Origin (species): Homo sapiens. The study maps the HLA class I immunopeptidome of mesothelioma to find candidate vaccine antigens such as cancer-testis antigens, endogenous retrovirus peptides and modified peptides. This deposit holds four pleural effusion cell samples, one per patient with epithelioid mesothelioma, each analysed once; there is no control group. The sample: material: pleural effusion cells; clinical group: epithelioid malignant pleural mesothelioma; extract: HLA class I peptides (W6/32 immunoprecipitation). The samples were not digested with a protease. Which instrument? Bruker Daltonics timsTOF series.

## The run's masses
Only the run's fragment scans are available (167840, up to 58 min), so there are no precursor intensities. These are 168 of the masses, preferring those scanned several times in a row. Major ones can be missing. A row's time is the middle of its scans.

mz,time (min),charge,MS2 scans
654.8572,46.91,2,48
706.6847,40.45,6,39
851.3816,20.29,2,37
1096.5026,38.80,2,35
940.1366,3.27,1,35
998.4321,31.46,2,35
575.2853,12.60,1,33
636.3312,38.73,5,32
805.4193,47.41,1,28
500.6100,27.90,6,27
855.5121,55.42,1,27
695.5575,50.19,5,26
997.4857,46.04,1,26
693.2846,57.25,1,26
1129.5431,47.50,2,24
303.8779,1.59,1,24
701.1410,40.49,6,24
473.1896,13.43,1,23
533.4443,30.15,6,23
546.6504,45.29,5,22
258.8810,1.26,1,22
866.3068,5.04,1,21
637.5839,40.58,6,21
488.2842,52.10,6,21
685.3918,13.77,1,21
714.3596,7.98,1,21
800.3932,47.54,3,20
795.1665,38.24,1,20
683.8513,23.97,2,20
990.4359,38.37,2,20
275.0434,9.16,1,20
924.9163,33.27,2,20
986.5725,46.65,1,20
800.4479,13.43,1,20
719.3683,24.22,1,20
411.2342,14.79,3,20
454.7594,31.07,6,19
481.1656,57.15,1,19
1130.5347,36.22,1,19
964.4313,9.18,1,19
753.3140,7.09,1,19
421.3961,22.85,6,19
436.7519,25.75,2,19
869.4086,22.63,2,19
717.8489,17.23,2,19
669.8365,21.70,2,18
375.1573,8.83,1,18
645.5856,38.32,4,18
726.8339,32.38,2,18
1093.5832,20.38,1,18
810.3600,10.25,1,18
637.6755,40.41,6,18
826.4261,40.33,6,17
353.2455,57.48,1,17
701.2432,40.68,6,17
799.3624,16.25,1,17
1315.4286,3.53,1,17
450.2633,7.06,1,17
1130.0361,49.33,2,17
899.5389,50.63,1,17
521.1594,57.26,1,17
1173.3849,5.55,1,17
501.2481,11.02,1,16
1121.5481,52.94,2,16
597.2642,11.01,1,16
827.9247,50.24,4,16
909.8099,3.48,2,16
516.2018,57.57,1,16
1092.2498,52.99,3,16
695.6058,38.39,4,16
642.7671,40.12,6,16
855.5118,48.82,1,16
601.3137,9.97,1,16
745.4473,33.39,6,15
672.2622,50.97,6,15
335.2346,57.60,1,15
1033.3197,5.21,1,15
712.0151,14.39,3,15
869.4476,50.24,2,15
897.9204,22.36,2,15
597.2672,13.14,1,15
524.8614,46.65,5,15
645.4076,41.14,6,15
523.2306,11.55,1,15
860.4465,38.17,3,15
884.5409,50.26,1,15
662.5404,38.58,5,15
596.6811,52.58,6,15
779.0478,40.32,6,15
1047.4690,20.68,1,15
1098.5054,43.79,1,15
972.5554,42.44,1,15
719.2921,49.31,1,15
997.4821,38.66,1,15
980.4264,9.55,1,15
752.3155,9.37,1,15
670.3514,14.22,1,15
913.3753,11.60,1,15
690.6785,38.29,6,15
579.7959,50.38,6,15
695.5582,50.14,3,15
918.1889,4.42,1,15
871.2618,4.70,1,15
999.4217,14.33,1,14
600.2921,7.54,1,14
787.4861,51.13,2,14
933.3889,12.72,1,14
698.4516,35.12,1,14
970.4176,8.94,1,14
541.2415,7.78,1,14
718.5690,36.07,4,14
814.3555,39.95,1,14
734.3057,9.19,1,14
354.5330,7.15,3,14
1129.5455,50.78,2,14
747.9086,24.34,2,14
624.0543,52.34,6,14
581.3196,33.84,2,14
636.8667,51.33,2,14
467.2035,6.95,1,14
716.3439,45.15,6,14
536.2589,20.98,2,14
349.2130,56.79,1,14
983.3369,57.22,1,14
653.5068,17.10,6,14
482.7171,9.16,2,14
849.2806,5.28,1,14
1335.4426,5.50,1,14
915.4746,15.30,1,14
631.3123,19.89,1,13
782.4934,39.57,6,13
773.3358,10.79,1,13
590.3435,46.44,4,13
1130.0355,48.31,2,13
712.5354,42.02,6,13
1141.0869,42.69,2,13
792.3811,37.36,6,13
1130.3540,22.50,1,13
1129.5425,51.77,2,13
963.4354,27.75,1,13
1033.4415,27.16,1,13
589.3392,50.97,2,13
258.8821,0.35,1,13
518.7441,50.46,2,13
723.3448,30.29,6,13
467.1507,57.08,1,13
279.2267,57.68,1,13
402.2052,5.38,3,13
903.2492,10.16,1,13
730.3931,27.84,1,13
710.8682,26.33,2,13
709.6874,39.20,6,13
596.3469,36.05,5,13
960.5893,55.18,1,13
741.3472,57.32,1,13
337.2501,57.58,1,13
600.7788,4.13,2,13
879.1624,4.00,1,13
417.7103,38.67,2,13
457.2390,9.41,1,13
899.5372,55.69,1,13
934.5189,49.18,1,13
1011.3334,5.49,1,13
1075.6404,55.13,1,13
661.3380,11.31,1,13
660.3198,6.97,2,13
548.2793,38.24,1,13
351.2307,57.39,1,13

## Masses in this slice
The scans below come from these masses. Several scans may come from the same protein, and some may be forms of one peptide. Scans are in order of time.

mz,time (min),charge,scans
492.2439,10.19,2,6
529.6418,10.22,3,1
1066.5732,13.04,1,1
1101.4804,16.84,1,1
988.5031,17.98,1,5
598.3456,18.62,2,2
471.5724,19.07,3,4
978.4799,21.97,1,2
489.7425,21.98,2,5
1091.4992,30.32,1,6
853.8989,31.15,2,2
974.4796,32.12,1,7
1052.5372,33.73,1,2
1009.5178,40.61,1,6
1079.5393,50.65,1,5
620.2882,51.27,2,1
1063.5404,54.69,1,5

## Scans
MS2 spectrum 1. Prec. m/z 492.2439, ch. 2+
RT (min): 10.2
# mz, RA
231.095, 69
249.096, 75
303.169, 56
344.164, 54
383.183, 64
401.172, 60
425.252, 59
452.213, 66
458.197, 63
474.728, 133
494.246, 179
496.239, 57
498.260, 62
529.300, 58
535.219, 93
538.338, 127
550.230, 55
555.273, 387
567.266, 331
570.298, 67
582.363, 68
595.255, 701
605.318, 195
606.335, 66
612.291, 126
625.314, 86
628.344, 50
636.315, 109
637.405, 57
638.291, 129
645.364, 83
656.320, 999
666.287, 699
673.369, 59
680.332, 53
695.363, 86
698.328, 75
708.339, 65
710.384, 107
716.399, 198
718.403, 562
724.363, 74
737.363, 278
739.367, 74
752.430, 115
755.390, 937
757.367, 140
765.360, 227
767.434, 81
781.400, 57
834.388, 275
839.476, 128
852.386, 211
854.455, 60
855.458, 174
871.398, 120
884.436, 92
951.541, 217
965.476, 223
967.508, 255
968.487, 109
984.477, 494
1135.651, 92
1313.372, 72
Rank 1: ERDGHAVSI
Estimated probability: 98%
Close rivals: n/a
Assignments: 698.328 -> y7 | 854.455 -> y8 | 401.172 -> b3 | 458.197 -> b4 | 595.255 -> b5 | 666.287 -> b6 | 765.360 -> b7 | 383.183 -> b7^2+ | 852.386 -> b8 | 680.332 -> y7-H2O | 834.388 -> b8-H2O | 567.266 -> a5 | 638.291 -> a6 | 737.363 -> a7
Probable co-eluting peptide: TEVTGHRW (2+, m/z 493.24): 231.095 -> b2 | 498.260 -> y3 | 555.273 -> y4 | 656.320 -> y5 | 755.390 -> y6 | 781.400 -> b7 | 884.436 -> y7

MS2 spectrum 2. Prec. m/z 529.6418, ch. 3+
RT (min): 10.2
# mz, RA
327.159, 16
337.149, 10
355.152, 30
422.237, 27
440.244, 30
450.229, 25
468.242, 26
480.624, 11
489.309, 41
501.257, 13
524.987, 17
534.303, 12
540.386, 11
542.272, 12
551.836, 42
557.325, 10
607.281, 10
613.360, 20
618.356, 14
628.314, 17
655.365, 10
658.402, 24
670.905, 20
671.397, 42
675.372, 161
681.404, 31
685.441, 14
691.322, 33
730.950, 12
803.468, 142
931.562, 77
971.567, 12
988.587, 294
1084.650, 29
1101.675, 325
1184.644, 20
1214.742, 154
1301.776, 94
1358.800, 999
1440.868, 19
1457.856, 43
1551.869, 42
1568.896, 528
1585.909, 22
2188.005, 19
Rank 1: EVGSIIGKKGESVKR
Estimated probability: 99%
Close rivals: n/a
Assignments: 489.309 -> y4 | 618.356 -> y5 | 675.372 -> y6 | 803.468 -> y7 | 931.562 -> y8 | 988.587 -> y9 | 1101.675 -> y10 | 1214.742 -> y11 | 1301.776 -> y12 | 1358.800 -> y13 | 1457.856 -> y14 | 971.567 -> y9-NH3 | 1084.650 -> y10-NH3 | 670.905 -> y13-H2O^2+ | 671.397 -> y13-NH3^2+ | 355.152 -> b4-H2O | 468.242 -> b5-H2O

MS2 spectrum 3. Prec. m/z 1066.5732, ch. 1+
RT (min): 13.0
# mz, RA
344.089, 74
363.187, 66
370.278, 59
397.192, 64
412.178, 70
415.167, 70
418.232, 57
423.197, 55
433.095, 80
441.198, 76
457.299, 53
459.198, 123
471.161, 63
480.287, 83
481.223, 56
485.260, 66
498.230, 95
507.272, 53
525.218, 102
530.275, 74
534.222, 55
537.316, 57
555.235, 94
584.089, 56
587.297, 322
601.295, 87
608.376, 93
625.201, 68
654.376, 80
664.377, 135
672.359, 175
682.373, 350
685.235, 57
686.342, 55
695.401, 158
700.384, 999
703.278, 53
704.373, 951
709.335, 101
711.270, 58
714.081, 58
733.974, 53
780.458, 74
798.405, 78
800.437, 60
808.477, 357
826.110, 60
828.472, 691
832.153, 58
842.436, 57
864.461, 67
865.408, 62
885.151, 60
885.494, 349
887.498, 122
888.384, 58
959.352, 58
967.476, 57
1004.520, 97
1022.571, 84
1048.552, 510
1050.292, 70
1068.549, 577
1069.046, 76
Rank 1: EEISKLKGY
Estimated probability: 99%
Close rivals: n/a
Assignments: 480.287 -> y4 | 608.376 -> y5 | 695.401 -> y6 | 808.477 -> y7 | 459.198 -> b4 | 587.297 -> b5 | 700.384 -> b6 | 828.472 -> b7 | 885.494 -> b8 | 441.198 -> b4-H2O | 682.373 -> b6-H2O | 1048.552 -> parent-H2O | 370.278 -> int KLK

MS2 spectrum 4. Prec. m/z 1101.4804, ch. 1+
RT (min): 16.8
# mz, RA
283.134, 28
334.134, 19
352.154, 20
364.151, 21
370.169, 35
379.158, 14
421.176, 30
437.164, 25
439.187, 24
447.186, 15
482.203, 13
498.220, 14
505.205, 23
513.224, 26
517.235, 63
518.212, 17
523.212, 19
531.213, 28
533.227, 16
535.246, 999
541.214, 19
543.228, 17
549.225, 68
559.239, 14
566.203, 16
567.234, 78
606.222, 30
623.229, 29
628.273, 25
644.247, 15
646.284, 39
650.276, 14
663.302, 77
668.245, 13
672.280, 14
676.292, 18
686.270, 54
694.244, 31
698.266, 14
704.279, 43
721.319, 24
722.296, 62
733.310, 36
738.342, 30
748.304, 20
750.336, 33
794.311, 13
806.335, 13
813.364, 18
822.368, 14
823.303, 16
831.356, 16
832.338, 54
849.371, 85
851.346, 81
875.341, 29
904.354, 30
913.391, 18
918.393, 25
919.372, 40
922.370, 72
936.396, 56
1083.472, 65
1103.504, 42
Rank 1: STYSQPGQSF
Estimated probability: 99%
Close rivals: n/a
Assignments: 535.246 -> y5 | 663.302 -> y6 | 750.336 -> y7 | 913.391 -> y8 | 352.154 -> b3 | 439.187 -> b4 | 567.234 -> b5 | 721.319 -> b7 | 849.371 -> b8 | 936.396 -> b9 | 517.235 -> y5-H2O | 518.212 -> y5-NH3 | 733.310 -> y7-NH3 | 549.225 -> b5-H2O | 646.284 -> b6-H2O | 704.279 -> b7-NH3 | 831.356 -> b8-H2O | 832.338 -> b8-NH3 | 918.393 -> b9-H2O | 919.372 -> b9-NH3 | 1083.472 -> parent-H2O | 283.134 -> int QPG | 370.169 -> int SQPG | 379.158 -> int YSQ

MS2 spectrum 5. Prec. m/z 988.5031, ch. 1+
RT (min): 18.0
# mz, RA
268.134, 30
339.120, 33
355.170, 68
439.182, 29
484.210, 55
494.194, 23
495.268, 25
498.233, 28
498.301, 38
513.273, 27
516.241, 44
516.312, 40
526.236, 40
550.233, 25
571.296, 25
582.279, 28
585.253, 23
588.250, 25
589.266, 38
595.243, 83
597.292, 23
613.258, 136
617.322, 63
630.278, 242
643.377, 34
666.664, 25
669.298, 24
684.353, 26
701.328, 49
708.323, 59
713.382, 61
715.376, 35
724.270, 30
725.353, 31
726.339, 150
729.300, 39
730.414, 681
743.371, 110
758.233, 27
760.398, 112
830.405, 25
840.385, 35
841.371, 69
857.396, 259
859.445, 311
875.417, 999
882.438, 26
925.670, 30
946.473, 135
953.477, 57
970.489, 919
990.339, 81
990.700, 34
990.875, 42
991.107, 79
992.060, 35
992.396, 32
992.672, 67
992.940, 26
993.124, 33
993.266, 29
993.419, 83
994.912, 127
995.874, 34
Rank 1: EESGARINI
Estimated probability: 99%
Close rivals: n/a
Assignments: 643.377 -> y6 | 730.414 -> y7 | 859.445 -> y8 | 630.278 -> b6 | 743.371 -> b7 | 857.396 -> b8 | 498.301 -> y4-NH3 | 713.382 -> y7-NH3 | 613.258 -> b6-NH3 | 725.353 -> b7-H2O | 726.339 -> b7-NH3 | 840.385 -> b8-NH3 | 970.489 -> parent-H2O

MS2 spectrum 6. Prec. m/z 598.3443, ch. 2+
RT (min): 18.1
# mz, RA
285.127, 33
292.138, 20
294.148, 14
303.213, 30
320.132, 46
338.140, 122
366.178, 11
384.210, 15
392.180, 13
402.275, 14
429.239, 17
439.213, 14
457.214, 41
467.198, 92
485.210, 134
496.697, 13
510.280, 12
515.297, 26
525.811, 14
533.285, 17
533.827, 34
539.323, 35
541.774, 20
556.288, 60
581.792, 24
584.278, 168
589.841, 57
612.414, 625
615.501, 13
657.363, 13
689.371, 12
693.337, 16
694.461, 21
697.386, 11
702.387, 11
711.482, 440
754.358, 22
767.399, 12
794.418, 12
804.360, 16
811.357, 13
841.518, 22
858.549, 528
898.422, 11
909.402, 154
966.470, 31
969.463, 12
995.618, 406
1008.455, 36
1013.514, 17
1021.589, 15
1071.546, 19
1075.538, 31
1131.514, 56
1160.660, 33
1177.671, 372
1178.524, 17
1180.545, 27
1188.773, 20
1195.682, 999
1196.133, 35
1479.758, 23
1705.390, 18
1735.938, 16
Rank 1: EAHFVPLVKR
Estimated probability: 99%
Close rivals: n/a
Assignments: 303.213 -> y2 | 402.275 -> y3 | 612.414 -> y5 | 711.482 -> y6 | 858.549 -> y7 | 995.618 -> y8 | 533.827 -> y9^2+ | 338.140 -> b3 | 485.210 -> b4 | 584.278 -> b5 | 794.418 -> b7 | 1021.589 -> b9 | 694.461 -> y6-NH3 | 841.518 -> y7-NH3 | 320.132 -> b3-H2O | 467.198 -> b4-H2O | 457.214 -> a4 | 556.288 -> a5 | 589.841 -> parent-NH3^2+ | 1195.682 -> parent | 285.127 -> int HF

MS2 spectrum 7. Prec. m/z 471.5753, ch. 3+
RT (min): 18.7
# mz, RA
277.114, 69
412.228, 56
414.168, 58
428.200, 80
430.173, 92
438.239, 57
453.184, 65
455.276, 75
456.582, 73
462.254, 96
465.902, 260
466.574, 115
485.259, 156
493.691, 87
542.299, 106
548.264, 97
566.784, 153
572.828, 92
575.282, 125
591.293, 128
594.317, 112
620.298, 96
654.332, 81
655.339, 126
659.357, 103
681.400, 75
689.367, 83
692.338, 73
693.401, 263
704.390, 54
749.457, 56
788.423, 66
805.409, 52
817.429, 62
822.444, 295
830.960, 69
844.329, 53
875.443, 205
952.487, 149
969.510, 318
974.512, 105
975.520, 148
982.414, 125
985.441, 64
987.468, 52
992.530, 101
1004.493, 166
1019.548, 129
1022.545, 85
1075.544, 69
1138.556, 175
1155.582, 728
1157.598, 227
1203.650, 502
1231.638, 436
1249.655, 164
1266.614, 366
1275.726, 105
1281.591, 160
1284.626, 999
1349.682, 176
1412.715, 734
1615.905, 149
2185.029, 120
Rank 1: KEWFEQRKVY
Estimated probability: 99%
Close rivals: n/a
Assignments: 693.401 -> y5 | 822.444 -> y6 | 969.510 -> y7 | 485.259 -> y7^2+ | 1155.582 -> y8 | 1284.626 -> y9 | 591.293 -> b4 | 1004.493 -> b7 | 566.784 -> b8^2+ | 1231.638 -> b9 | 805.409 -> y6-NH3 | 952.487 -> y7-NH3 | 1138.556 -> y8-NH3 | 1266.614 -> y9-H2O | 987.468 -> b7-NH3 | 1203.650 -> a9 | 465.902 -> parent-NH3^3+ | 1412.715 -> parent | 277.114 -> int FE | 542.299 -> int EQRK

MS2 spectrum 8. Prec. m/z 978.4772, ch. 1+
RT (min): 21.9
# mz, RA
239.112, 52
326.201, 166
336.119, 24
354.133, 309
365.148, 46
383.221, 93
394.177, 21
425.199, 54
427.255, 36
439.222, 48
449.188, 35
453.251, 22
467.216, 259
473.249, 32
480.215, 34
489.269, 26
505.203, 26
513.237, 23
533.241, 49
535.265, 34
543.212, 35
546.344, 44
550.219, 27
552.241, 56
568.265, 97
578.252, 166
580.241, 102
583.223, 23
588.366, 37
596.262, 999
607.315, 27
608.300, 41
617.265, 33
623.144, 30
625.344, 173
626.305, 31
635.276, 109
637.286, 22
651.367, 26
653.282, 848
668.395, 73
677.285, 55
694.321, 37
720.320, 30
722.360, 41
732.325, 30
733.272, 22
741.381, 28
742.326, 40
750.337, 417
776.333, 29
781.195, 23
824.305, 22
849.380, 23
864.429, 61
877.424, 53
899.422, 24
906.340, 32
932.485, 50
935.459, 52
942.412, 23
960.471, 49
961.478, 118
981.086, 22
Rank 1: THDLEGPPL
Estimated probability: 99%
Close rivals: n/a
Assignments: 326.201 -> y3 | 383.221 -> y4 | 625.344 -> y6 | 877.424 -> y8 | 239.112 -> b2 | 354.133 -> b3 | 467.216 -> b4 | 596.262 -> b5 | 653.282 -> b6 | 750.337 -> b7 | 722.360 -> y7-H2O | 578.252 -> b5-H2O | 635.276 -> b6-H2O | 732.325 -> b7-H2O | 439.222 -> a4 | 568.265 -> a5 | 960.471 -> parent-H2O

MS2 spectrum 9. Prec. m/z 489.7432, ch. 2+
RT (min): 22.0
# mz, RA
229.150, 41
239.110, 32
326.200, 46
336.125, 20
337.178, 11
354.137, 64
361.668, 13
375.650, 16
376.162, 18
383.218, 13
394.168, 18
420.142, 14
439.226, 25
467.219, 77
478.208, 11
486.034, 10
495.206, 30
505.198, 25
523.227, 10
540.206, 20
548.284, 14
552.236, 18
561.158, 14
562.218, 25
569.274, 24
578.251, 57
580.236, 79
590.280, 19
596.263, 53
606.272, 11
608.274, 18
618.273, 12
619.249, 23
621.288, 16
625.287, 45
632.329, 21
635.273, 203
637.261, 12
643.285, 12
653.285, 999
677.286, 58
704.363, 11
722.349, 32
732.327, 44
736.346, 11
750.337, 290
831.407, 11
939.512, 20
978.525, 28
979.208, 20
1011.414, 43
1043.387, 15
The same neutral mass as scan 8, in a different charge state and at about the same time. Shared peaks include that scan's b2, b3, b4, b5, b6, b7, y3 and y4.
Rank 1: THDLEGPPL
Estimated probability: 99%
Close rivals: n/a
Assignments: 229.150 -> y2 | 326.200 -> y3 | 383.218 -> y4 | 439.226 -> y8^2+ | 239.110 -> b2 | 354.137 -> b3 | 467.219 -> b4 | 596.263 -> b5 | 653.285 -> b6 | 750.337 -> b7 | 722.349 -> y7-H2O | 336.125 -> b3-H2O | 578.251 -> b5-H2O | 635.273 -> b6-H2O | 732.327 -> b7-H2O | 625.287 -> a6

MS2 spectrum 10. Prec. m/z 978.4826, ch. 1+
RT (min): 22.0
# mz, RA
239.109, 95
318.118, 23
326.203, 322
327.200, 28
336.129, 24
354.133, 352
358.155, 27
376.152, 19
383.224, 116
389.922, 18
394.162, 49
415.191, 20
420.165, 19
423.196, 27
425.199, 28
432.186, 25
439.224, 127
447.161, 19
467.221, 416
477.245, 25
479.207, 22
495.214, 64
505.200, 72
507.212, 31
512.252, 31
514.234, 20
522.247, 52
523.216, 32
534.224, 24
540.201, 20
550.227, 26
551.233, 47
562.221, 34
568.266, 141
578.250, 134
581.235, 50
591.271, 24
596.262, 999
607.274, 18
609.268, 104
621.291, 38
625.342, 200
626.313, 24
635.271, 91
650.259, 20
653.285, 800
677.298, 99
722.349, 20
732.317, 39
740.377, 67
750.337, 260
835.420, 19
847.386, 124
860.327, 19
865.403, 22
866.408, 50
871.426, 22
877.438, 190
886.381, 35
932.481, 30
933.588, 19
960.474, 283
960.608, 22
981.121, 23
Same neutral mass as scan 9, in a different charge state and at about the same time. Shared peaks include that scan's b2, b3, b4, b5, b6, b7, y3 and y4.
Rank 1: THDLEGPPL
Estimated probability: 99%
Close rivals: n/a
Assignments: 326.203 -> y3 | 383.224 -> y4 | 625.342 -> y6 | 740.377 -> y7 | 877.438 -> y8 | 239.109 -> b2 | 354.133 -> b3 | 467.221 -> b4 | 596.262 -> b5 | 653.285 -> b6 | 750.337 -> b7 | 847.386 -> b8 | 722.349 -> y7-H2O | 578.250 -> b5-H2O | 635.271 -> b6-H2O | 732.317 -> b7-H2O | 439.224 -> a4 | 568.266 -> a5 | 960.474 -> parent-H2O | 358.155 -> int DLE | 495.214 -> int HDLE

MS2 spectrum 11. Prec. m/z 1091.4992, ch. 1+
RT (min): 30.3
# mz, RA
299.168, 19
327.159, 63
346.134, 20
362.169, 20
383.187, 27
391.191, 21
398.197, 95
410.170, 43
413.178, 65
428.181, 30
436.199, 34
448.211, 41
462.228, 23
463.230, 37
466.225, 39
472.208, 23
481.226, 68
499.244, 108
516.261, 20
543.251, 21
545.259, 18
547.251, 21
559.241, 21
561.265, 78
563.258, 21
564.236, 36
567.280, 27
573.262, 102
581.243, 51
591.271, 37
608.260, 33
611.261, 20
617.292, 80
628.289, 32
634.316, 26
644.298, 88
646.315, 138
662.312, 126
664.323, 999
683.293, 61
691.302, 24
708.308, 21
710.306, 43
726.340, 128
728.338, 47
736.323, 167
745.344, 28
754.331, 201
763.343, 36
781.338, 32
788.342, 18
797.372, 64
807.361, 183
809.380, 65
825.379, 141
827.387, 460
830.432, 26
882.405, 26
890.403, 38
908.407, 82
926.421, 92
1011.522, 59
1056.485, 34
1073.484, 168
Rank 1: YTYPTGAATF
Estimated probability: 99%
Close rivals: n/a
Assignments: 466.225 -> y5 | 567.280 -> y6 | 664.323 -> y7 | 827.387 -> y8 | 428.181 -> b3 | 683.293 -> b6 | 754.331 -> b7 | 825.379 -> b8 | 926.421 -> b9 | 391.191 -> y4-H2O | 448.211 -> y5-H2O | 646.315 -> y7-H2O | 809.380 -> y8-H2O | 608.260 -> b5-H2O | 736.323 -> b7-H2O | 807.361 -> b8-H2O | 908.407 -> b9-H2O | 726.340 -> a7 | 797.372 -> a8 | 1073.484 -> parent-H2O | 327.159 -> int PTGA | 362.169 -> int TYP | 398.197 -> int PTGAA | 499.244 -> int PTGAAT

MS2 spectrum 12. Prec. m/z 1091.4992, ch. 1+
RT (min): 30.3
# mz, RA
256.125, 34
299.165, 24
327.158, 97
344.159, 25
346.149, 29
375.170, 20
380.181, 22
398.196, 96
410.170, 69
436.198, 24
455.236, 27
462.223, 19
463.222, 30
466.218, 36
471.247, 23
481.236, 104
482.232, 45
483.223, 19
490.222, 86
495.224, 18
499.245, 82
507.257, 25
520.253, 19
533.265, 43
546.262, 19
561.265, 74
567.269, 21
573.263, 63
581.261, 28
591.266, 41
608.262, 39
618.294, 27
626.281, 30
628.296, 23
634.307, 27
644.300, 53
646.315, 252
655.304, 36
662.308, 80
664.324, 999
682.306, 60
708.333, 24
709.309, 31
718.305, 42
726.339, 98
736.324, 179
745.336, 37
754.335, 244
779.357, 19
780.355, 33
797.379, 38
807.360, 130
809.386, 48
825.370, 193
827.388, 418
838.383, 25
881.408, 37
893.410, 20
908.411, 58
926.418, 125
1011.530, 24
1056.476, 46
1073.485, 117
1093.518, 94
Same precursor as scan 11 and at about the same time. The peaks in common include that scan's b7, b8, b9, y6, y7 and y8.
Rank 1: YTYPTGAATF
Estimated probability: 99%
Close rivals: n/a
Assignments: 567.269 -> y6 | 664.324 -> y7 | 827.388 -> y8 | 626.281 -> b5 | 754.335 -> b7 | 825.370 -> b8 | 926.418 -> b9 | 646.315 -> y7-H2O | 608.262 -> b5-H2O | 736.324 -> b7-H2O | 807.360 -> b8-H2O | 908.411 -> b9-H2O | 726.339 -> a7 | 797.379 -> a8 | 1073.485 -> parent-H2O | 256.125 -> int PTG | 327.158 -> int PTGA | 398.196 -> int PTGAA | 463.222 -> int TYPT | 499.245 -> int PTGAAT

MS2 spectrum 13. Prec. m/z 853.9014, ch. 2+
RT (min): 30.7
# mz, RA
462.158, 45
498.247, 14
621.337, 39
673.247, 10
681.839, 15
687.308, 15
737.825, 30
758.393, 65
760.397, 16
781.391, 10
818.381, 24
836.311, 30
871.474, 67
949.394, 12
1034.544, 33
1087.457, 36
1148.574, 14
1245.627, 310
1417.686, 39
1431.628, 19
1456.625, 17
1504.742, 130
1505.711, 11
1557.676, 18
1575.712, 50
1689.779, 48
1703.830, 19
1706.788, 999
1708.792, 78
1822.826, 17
Rank 1: AMSGDPNYLHRMTTL
Estimated probability: 99%
Close rivals: n/a
Assignments: 621.337 -> y5 | 758.393 -> y6 | 871.474 -> y7 | 1034.544 -> y8 | 1148.574 -> y9 | 1245.627 -> y10 | 1417.686 -> y12 | 1504.742 -> y13 | 818.381 -> y14^2+ | 462.158 -> b5 | 673.247 -> b7 | 836.311 -> b8 | 949.394 -> b9 | 687.308 -> b12^2+ | 737.825 -> b13^2+ | 1575.712 -> b14 | 1456.625 -> b13-H2O | 1557.676 -> b14-H2O | 1706.788 -> parent

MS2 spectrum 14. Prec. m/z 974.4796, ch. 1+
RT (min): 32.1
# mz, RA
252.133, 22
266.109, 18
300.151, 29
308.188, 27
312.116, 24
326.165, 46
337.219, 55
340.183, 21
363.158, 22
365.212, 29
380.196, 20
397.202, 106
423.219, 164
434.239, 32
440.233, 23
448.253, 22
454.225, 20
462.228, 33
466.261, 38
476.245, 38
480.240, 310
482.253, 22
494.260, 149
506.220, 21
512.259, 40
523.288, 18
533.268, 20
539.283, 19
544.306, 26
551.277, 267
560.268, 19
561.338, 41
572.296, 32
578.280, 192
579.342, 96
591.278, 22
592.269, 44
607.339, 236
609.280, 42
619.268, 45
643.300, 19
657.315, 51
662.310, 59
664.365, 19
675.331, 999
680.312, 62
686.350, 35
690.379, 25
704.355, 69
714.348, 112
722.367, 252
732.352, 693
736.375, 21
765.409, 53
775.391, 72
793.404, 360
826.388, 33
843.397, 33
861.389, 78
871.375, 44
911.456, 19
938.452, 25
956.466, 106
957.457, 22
Rank 1: LEGPPLDAY
Estimated probability: 99%
Close rivals: n/a
Assignments: 578.280 -> y5 | 675.331 -> y6 | 732.352 -> y7 | 861.389 -> y8 | 300.151 -> b3 | 397.202 -> b4 | 494.260 -> b5 | 607.339 -> b6 | 722.367 -> b7 | 793.404 -> b8 | 560.268 -> y5-H2O | 657.315 -> y6-H2O | 714.348 -> y7-H2O | 843.397 -> y8-H2O | 476.245 -> b5-H2O | 704.355 -> b7-H2O | 775.391 -> b8-H2O | 466.261 -> a5 | 579.342 -> a6 | 765.409 -> a8 | 956.466 -> parent-H2O | 957.457 -> parent-NH3 | 252.133 -> int GPP | 326.165 -> int PLD | 365.212 -> int GPPL | 423.219 -> int PPLD

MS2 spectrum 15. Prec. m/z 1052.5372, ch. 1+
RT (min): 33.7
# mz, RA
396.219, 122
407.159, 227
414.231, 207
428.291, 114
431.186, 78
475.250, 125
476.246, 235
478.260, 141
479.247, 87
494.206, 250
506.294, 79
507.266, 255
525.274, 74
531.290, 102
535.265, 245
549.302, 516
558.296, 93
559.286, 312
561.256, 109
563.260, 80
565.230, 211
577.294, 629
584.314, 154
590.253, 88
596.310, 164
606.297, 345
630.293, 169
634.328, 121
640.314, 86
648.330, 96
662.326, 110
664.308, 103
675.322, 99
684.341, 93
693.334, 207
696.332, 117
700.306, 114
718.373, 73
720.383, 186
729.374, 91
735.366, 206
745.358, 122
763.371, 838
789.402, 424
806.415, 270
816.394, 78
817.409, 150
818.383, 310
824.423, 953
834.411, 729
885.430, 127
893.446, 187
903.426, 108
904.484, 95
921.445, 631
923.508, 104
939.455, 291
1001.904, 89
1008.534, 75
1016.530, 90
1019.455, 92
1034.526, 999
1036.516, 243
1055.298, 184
Rank 1: EVKGYWASL
Estimated probability: 99%
Close rivals: n/a
Assignments: 476.246 -> y4 | 696.332 -> y6 | 824.423 -> y7 | 414.231 -> b4 | 577.294 -> b5 | 763.371 -> b6 | 834.411 -> b7 | 921.445 -> b8 | 806.415 -> y7-H2O | 396.219 -> b4-H2O | 559.286 -> b5-H2O | 745.358 -> b6-H2O | 816.394 -> b7-H2O | 903.426 -> b8-H2O | 549.302 -> a5 | 893.446 -> a8 | 1034.526 -> parent-H2O | 535.265 -> int KGYW

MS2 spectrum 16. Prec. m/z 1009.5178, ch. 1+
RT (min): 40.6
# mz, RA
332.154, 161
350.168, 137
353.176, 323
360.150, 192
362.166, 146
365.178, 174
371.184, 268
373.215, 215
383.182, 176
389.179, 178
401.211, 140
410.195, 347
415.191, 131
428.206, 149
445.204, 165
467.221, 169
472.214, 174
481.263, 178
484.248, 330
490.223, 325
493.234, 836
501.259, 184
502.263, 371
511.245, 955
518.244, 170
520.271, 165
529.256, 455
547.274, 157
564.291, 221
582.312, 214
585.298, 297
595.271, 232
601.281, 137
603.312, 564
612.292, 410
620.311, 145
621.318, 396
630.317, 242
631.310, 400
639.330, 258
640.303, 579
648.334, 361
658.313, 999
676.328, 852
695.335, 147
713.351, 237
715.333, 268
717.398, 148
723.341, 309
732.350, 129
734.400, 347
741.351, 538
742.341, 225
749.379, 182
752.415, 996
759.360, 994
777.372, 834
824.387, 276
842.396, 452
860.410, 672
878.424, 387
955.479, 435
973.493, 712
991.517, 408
Rank 1: EQLGTFTTL
Estimated probability: 99%
Close rivals: n/a
Assignments: 481.263 -> y4 | 582.312 -> y5 | 639.330 -> y6 | 752.415 -> y7 | 371.184 -> b3 | 428.206 -> b4 | 529.256 -> b5 | 676.328 -> b6 | 777.372 -> b7 | 878.424 -> b8 | 564.291 -> y5-H2O | 621.318 -> y6-H2O | 734.400 -> y7-H2O | 410.195 -> b4-H2O | 511.245 -> b5-H2O | 658.313 -> b6-H2O | 759.360 -> b7-H2O | 860.410 -> b8-H2O | 501.259 -> a5 | 648.334 -> a6 | 749.379 -> a7 | 991.517 -> parent-H2O | 332.154 -> int TFT-H2O | 350.168 -> int TFT

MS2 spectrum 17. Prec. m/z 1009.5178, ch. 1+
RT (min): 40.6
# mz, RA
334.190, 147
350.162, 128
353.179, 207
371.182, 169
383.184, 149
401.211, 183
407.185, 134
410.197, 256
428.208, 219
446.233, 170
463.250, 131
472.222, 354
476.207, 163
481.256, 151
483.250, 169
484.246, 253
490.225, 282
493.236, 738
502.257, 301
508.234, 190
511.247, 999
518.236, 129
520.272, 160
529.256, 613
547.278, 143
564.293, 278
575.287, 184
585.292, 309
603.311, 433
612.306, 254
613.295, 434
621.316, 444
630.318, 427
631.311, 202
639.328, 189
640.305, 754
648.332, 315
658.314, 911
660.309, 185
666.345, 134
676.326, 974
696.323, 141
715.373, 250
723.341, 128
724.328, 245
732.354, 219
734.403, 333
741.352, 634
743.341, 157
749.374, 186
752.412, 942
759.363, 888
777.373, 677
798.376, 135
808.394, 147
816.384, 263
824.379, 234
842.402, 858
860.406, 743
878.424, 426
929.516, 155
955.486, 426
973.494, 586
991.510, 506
Same precursor as scan 16 and at about the same time. Recurring here: that scan's b4, b5, b6, b7, b8, y4, y6 and y7.
Rank 1: EQLGTFTTL
Estimated probability: 99%
Close rivals: n/a
Assignments: 334.190 -> y3 | 481.256 -> y4 | 639.328 -> y6 | 752.412 -> y7 | 371.182 -> b3 | 428.208 -> b4 | 529.256 -> b5 | 676.326 -> b6 | 777.373 -> b7 | 878.424 -> b8 | 463.250 -> y4-H2O | 564.293 -> y5-H2O | 621.316 -> y6-H2O | 734.403 -> y7-H2O | 410.197 -> b4-H2O | 511.247 -> b5-H2O | 658.314 -> b6-H2O | 759.363 -> b7-H2O | 860.406 -> b8-H2O | 648.332 -> a6 | 749.374 -> a7 | 991.510 -> parent-H2O | 350.162 -> int TFT | 407.185 -> int GTFT

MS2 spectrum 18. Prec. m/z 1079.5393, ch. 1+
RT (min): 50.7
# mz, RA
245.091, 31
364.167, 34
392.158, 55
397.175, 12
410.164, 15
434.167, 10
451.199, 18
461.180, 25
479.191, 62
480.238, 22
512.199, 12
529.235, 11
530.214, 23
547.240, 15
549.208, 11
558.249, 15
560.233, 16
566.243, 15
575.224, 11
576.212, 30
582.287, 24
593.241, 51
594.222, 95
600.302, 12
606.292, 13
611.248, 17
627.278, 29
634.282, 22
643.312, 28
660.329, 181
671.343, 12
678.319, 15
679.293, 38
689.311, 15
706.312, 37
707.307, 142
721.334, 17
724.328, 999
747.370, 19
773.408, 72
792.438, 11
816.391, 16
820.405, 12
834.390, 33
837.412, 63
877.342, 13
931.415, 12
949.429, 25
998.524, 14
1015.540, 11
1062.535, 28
Rank 1: EIIPM[Oxidation]FSNL
Estimated probability: 99%
Close rivals: n/a
Assignments: 480.238 -> y4 | 627.278 -> y5 | 724.328 -> y6 | 837.412 -> y7 | 600.302 -> b5 | 747.370 -> b6 | 660.329 -> y6-CH4SO | 706.312 -> y6-H2O | 707.307 -> y6-NH3 | 773.408 -> y7-CH4SO | 582.287 -> b5-H2O | 816.391 -> b7-H2O | 931.415 -> b8-NH3 | 1015.540 -> parent-CH4SO | 245.091 -> int PM[Oxidation] | 392.158 -> int PM[Oxidation]F | 479.191 -> int PM[Oxidation]FS | 593.241 -> int PM[Oxidation]FSN

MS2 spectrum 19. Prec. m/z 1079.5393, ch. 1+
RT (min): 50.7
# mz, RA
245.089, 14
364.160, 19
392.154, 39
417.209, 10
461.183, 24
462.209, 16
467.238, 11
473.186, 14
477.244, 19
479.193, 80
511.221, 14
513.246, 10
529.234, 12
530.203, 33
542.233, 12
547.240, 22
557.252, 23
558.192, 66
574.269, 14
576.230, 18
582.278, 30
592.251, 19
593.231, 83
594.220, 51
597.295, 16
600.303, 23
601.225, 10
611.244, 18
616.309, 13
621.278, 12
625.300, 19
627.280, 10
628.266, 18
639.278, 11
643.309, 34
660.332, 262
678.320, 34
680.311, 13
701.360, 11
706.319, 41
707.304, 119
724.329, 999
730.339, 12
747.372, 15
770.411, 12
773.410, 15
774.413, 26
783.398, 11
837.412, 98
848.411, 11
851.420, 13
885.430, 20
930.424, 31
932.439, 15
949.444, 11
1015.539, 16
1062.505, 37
Same precursor as scan 18 and at about the same time. The peaks in common include scan 18's b5, b6, y5, y6 and y7.
Rank 1: EIIPM[Oxidation]FSNL
Estimated probability: 99%
Close rivals: n/a
Assignments: 627.280 -> y5 | 724.329 -> y6 | 837.412 -> y7 | 600.303 -> b5 | 747.372 -> b6 | 660.332 -> y6-CH4SO | 706.319 -> y6-H2O | 707.304 -> y6-NH3 | 773.410 -> y7-CH4SO | 770.411 -> b7-CH4SO | 1015.539 -> parent-CH4SO | 1062.505 -> parent-NH3 | 479.193 -> int PM[Oxidation]FS | 593.231 -> int PM[Oxidation]FSN

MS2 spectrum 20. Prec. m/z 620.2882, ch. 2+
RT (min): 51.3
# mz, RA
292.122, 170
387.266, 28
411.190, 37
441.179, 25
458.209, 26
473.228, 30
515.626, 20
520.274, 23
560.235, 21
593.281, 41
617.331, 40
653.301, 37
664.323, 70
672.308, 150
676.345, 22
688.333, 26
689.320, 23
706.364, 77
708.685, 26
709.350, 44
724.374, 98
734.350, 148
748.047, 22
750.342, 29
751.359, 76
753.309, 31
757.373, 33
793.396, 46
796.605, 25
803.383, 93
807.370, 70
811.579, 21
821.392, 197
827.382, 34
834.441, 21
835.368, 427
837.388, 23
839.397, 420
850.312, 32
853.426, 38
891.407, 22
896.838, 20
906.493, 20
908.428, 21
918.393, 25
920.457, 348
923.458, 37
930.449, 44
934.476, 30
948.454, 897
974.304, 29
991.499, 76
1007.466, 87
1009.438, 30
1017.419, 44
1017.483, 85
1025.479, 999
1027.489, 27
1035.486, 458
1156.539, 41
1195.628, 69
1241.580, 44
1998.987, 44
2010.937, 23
Rank 1: DVWDRYISW
Estimated probability: 99%
Close rivals: n/a
Assignments: 724.374 -> y5 | 839.397 -> y6 | 1025.479 -> y7 | 672.308 -> b5 | 835.368 -> b6 | 948.454 -> b7 | 1035.486 -> b8 | 706.364 -> y5-H2O | 821.392 -> y6-H2O | 1007.466 -> y7-H2O | 930.449 -> b7-H2O | 1017.483 -> b8-H2O | 807.370 -> a6 | 920.457 -> a7 | 458.209 -> int WDR

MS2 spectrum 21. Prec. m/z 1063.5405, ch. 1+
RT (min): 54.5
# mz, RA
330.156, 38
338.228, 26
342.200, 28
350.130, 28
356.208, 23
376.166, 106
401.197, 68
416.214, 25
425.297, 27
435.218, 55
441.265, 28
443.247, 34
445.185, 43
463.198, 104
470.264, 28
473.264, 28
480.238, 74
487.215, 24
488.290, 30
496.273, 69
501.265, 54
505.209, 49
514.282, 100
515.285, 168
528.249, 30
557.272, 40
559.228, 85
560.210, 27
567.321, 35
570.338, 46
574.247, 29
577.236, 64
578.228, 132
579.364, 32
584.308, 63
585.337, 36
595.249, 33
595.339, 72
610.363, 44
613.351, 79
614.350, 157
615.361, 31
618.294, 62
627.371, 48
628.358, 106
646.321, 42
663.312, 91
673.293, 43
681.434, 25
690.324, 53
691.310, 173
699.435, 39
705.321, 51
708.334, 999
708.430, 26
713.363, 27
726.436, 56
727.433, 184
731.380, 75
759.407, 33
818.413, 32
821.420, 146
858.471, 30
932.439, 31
Against scan 18, the neutral mass is about 16.00 Da lighter. Recurring here: that scan's y4. Shifted by that mass: scan 18's b5 to 584.308, b6 to 731.380, y6 to 708.334, y7 to 821.420.
Rank 1: EIIPMFSNL
Estimated probability: 99%
Close rivals: n/a
Assignments: 480.238 -> y4 | 708.334 -> y6 | 821.420 -> y7 | 356.208 -> b3 | 584.308 -> b5 | 731.380 -> b6 | 818.413 -> b7 | 932.439 -> b8 | 463.198 -> y4-NH3 | 690.324 -> y6-H2O | 691.310 -> y6-NH3 | 713.363 -> b6-H2O | 376.166 -> int PMF | 577.236 -> int PMFSN

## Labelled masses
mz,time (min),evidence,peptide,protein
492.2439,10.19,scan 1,ERDGHAVSI,ZEB2
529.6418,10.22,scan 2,EVGSIIGKKGESVKR,PCBP1
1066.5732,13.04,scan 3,EEISKLKGY,ZEB2
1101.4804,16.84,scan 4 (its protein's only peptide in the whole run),STYSQPGQSF,CTSE (rests on one peptide)
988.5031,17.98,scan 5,EESGARINI,PCBP1 (or a close relative)
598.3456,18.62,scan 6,EAHFVPLVKR,PPP2R1A
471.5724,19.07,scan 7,KEWFEQRKVY,ZEB2
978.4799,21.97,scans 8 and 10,THDLEGPPL,PCBP1
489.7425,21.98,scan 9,THDLEGPPL,PCBP1
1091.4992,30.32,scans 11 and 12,YTYPTGAATF,ZEB2
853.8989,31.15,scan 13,AMSGDPNYLHRMTTL,PPP2R1A
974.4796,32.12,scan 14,LEGPPLDAY,PCBP1
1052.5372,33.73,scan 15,EVKGYWASL,PCBP1
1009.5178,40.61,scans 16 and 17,EQLGTFTTL,PPP2R1A
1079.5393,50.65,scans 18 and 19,EIIPM[Oxidation]FSNL,PPP2R1A
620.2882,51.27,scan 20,DVWDRYISW,BUB1B
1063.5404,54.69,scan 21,EIIPMFSNL,PPP2R1A

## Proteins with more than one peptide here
- Scans 1, 3, 7, 11 and 12: 4 peptides of Zinc finger E-box-binding homeobox 2 (ZEB2, O60315). These scans cover residues 155-163, 481-489, 689-698 and 937-946 of its 1214 residues.
- Scans 2, 5, 8, 9, 10, 14 and 15: 5 peptides of Poly(rC)-binding protein 1 (PCBP1, Q15365). These scans cover residues 24-38, 41-49, 211-222 and 266-274 of its 356 residues. 1 of the peptides could also come from a close relative.
- Scans 6, 13, 16, 17, 18, 19 and 21: 4 peptides of Serine/threonine-protein phosphatase 2A 65 kDa regulatory subunit A alpha isoform (PPP2R1A, P30153). These scans cover residues 71-79, 125-134, 204-212 and 488-502 of its 589 residues.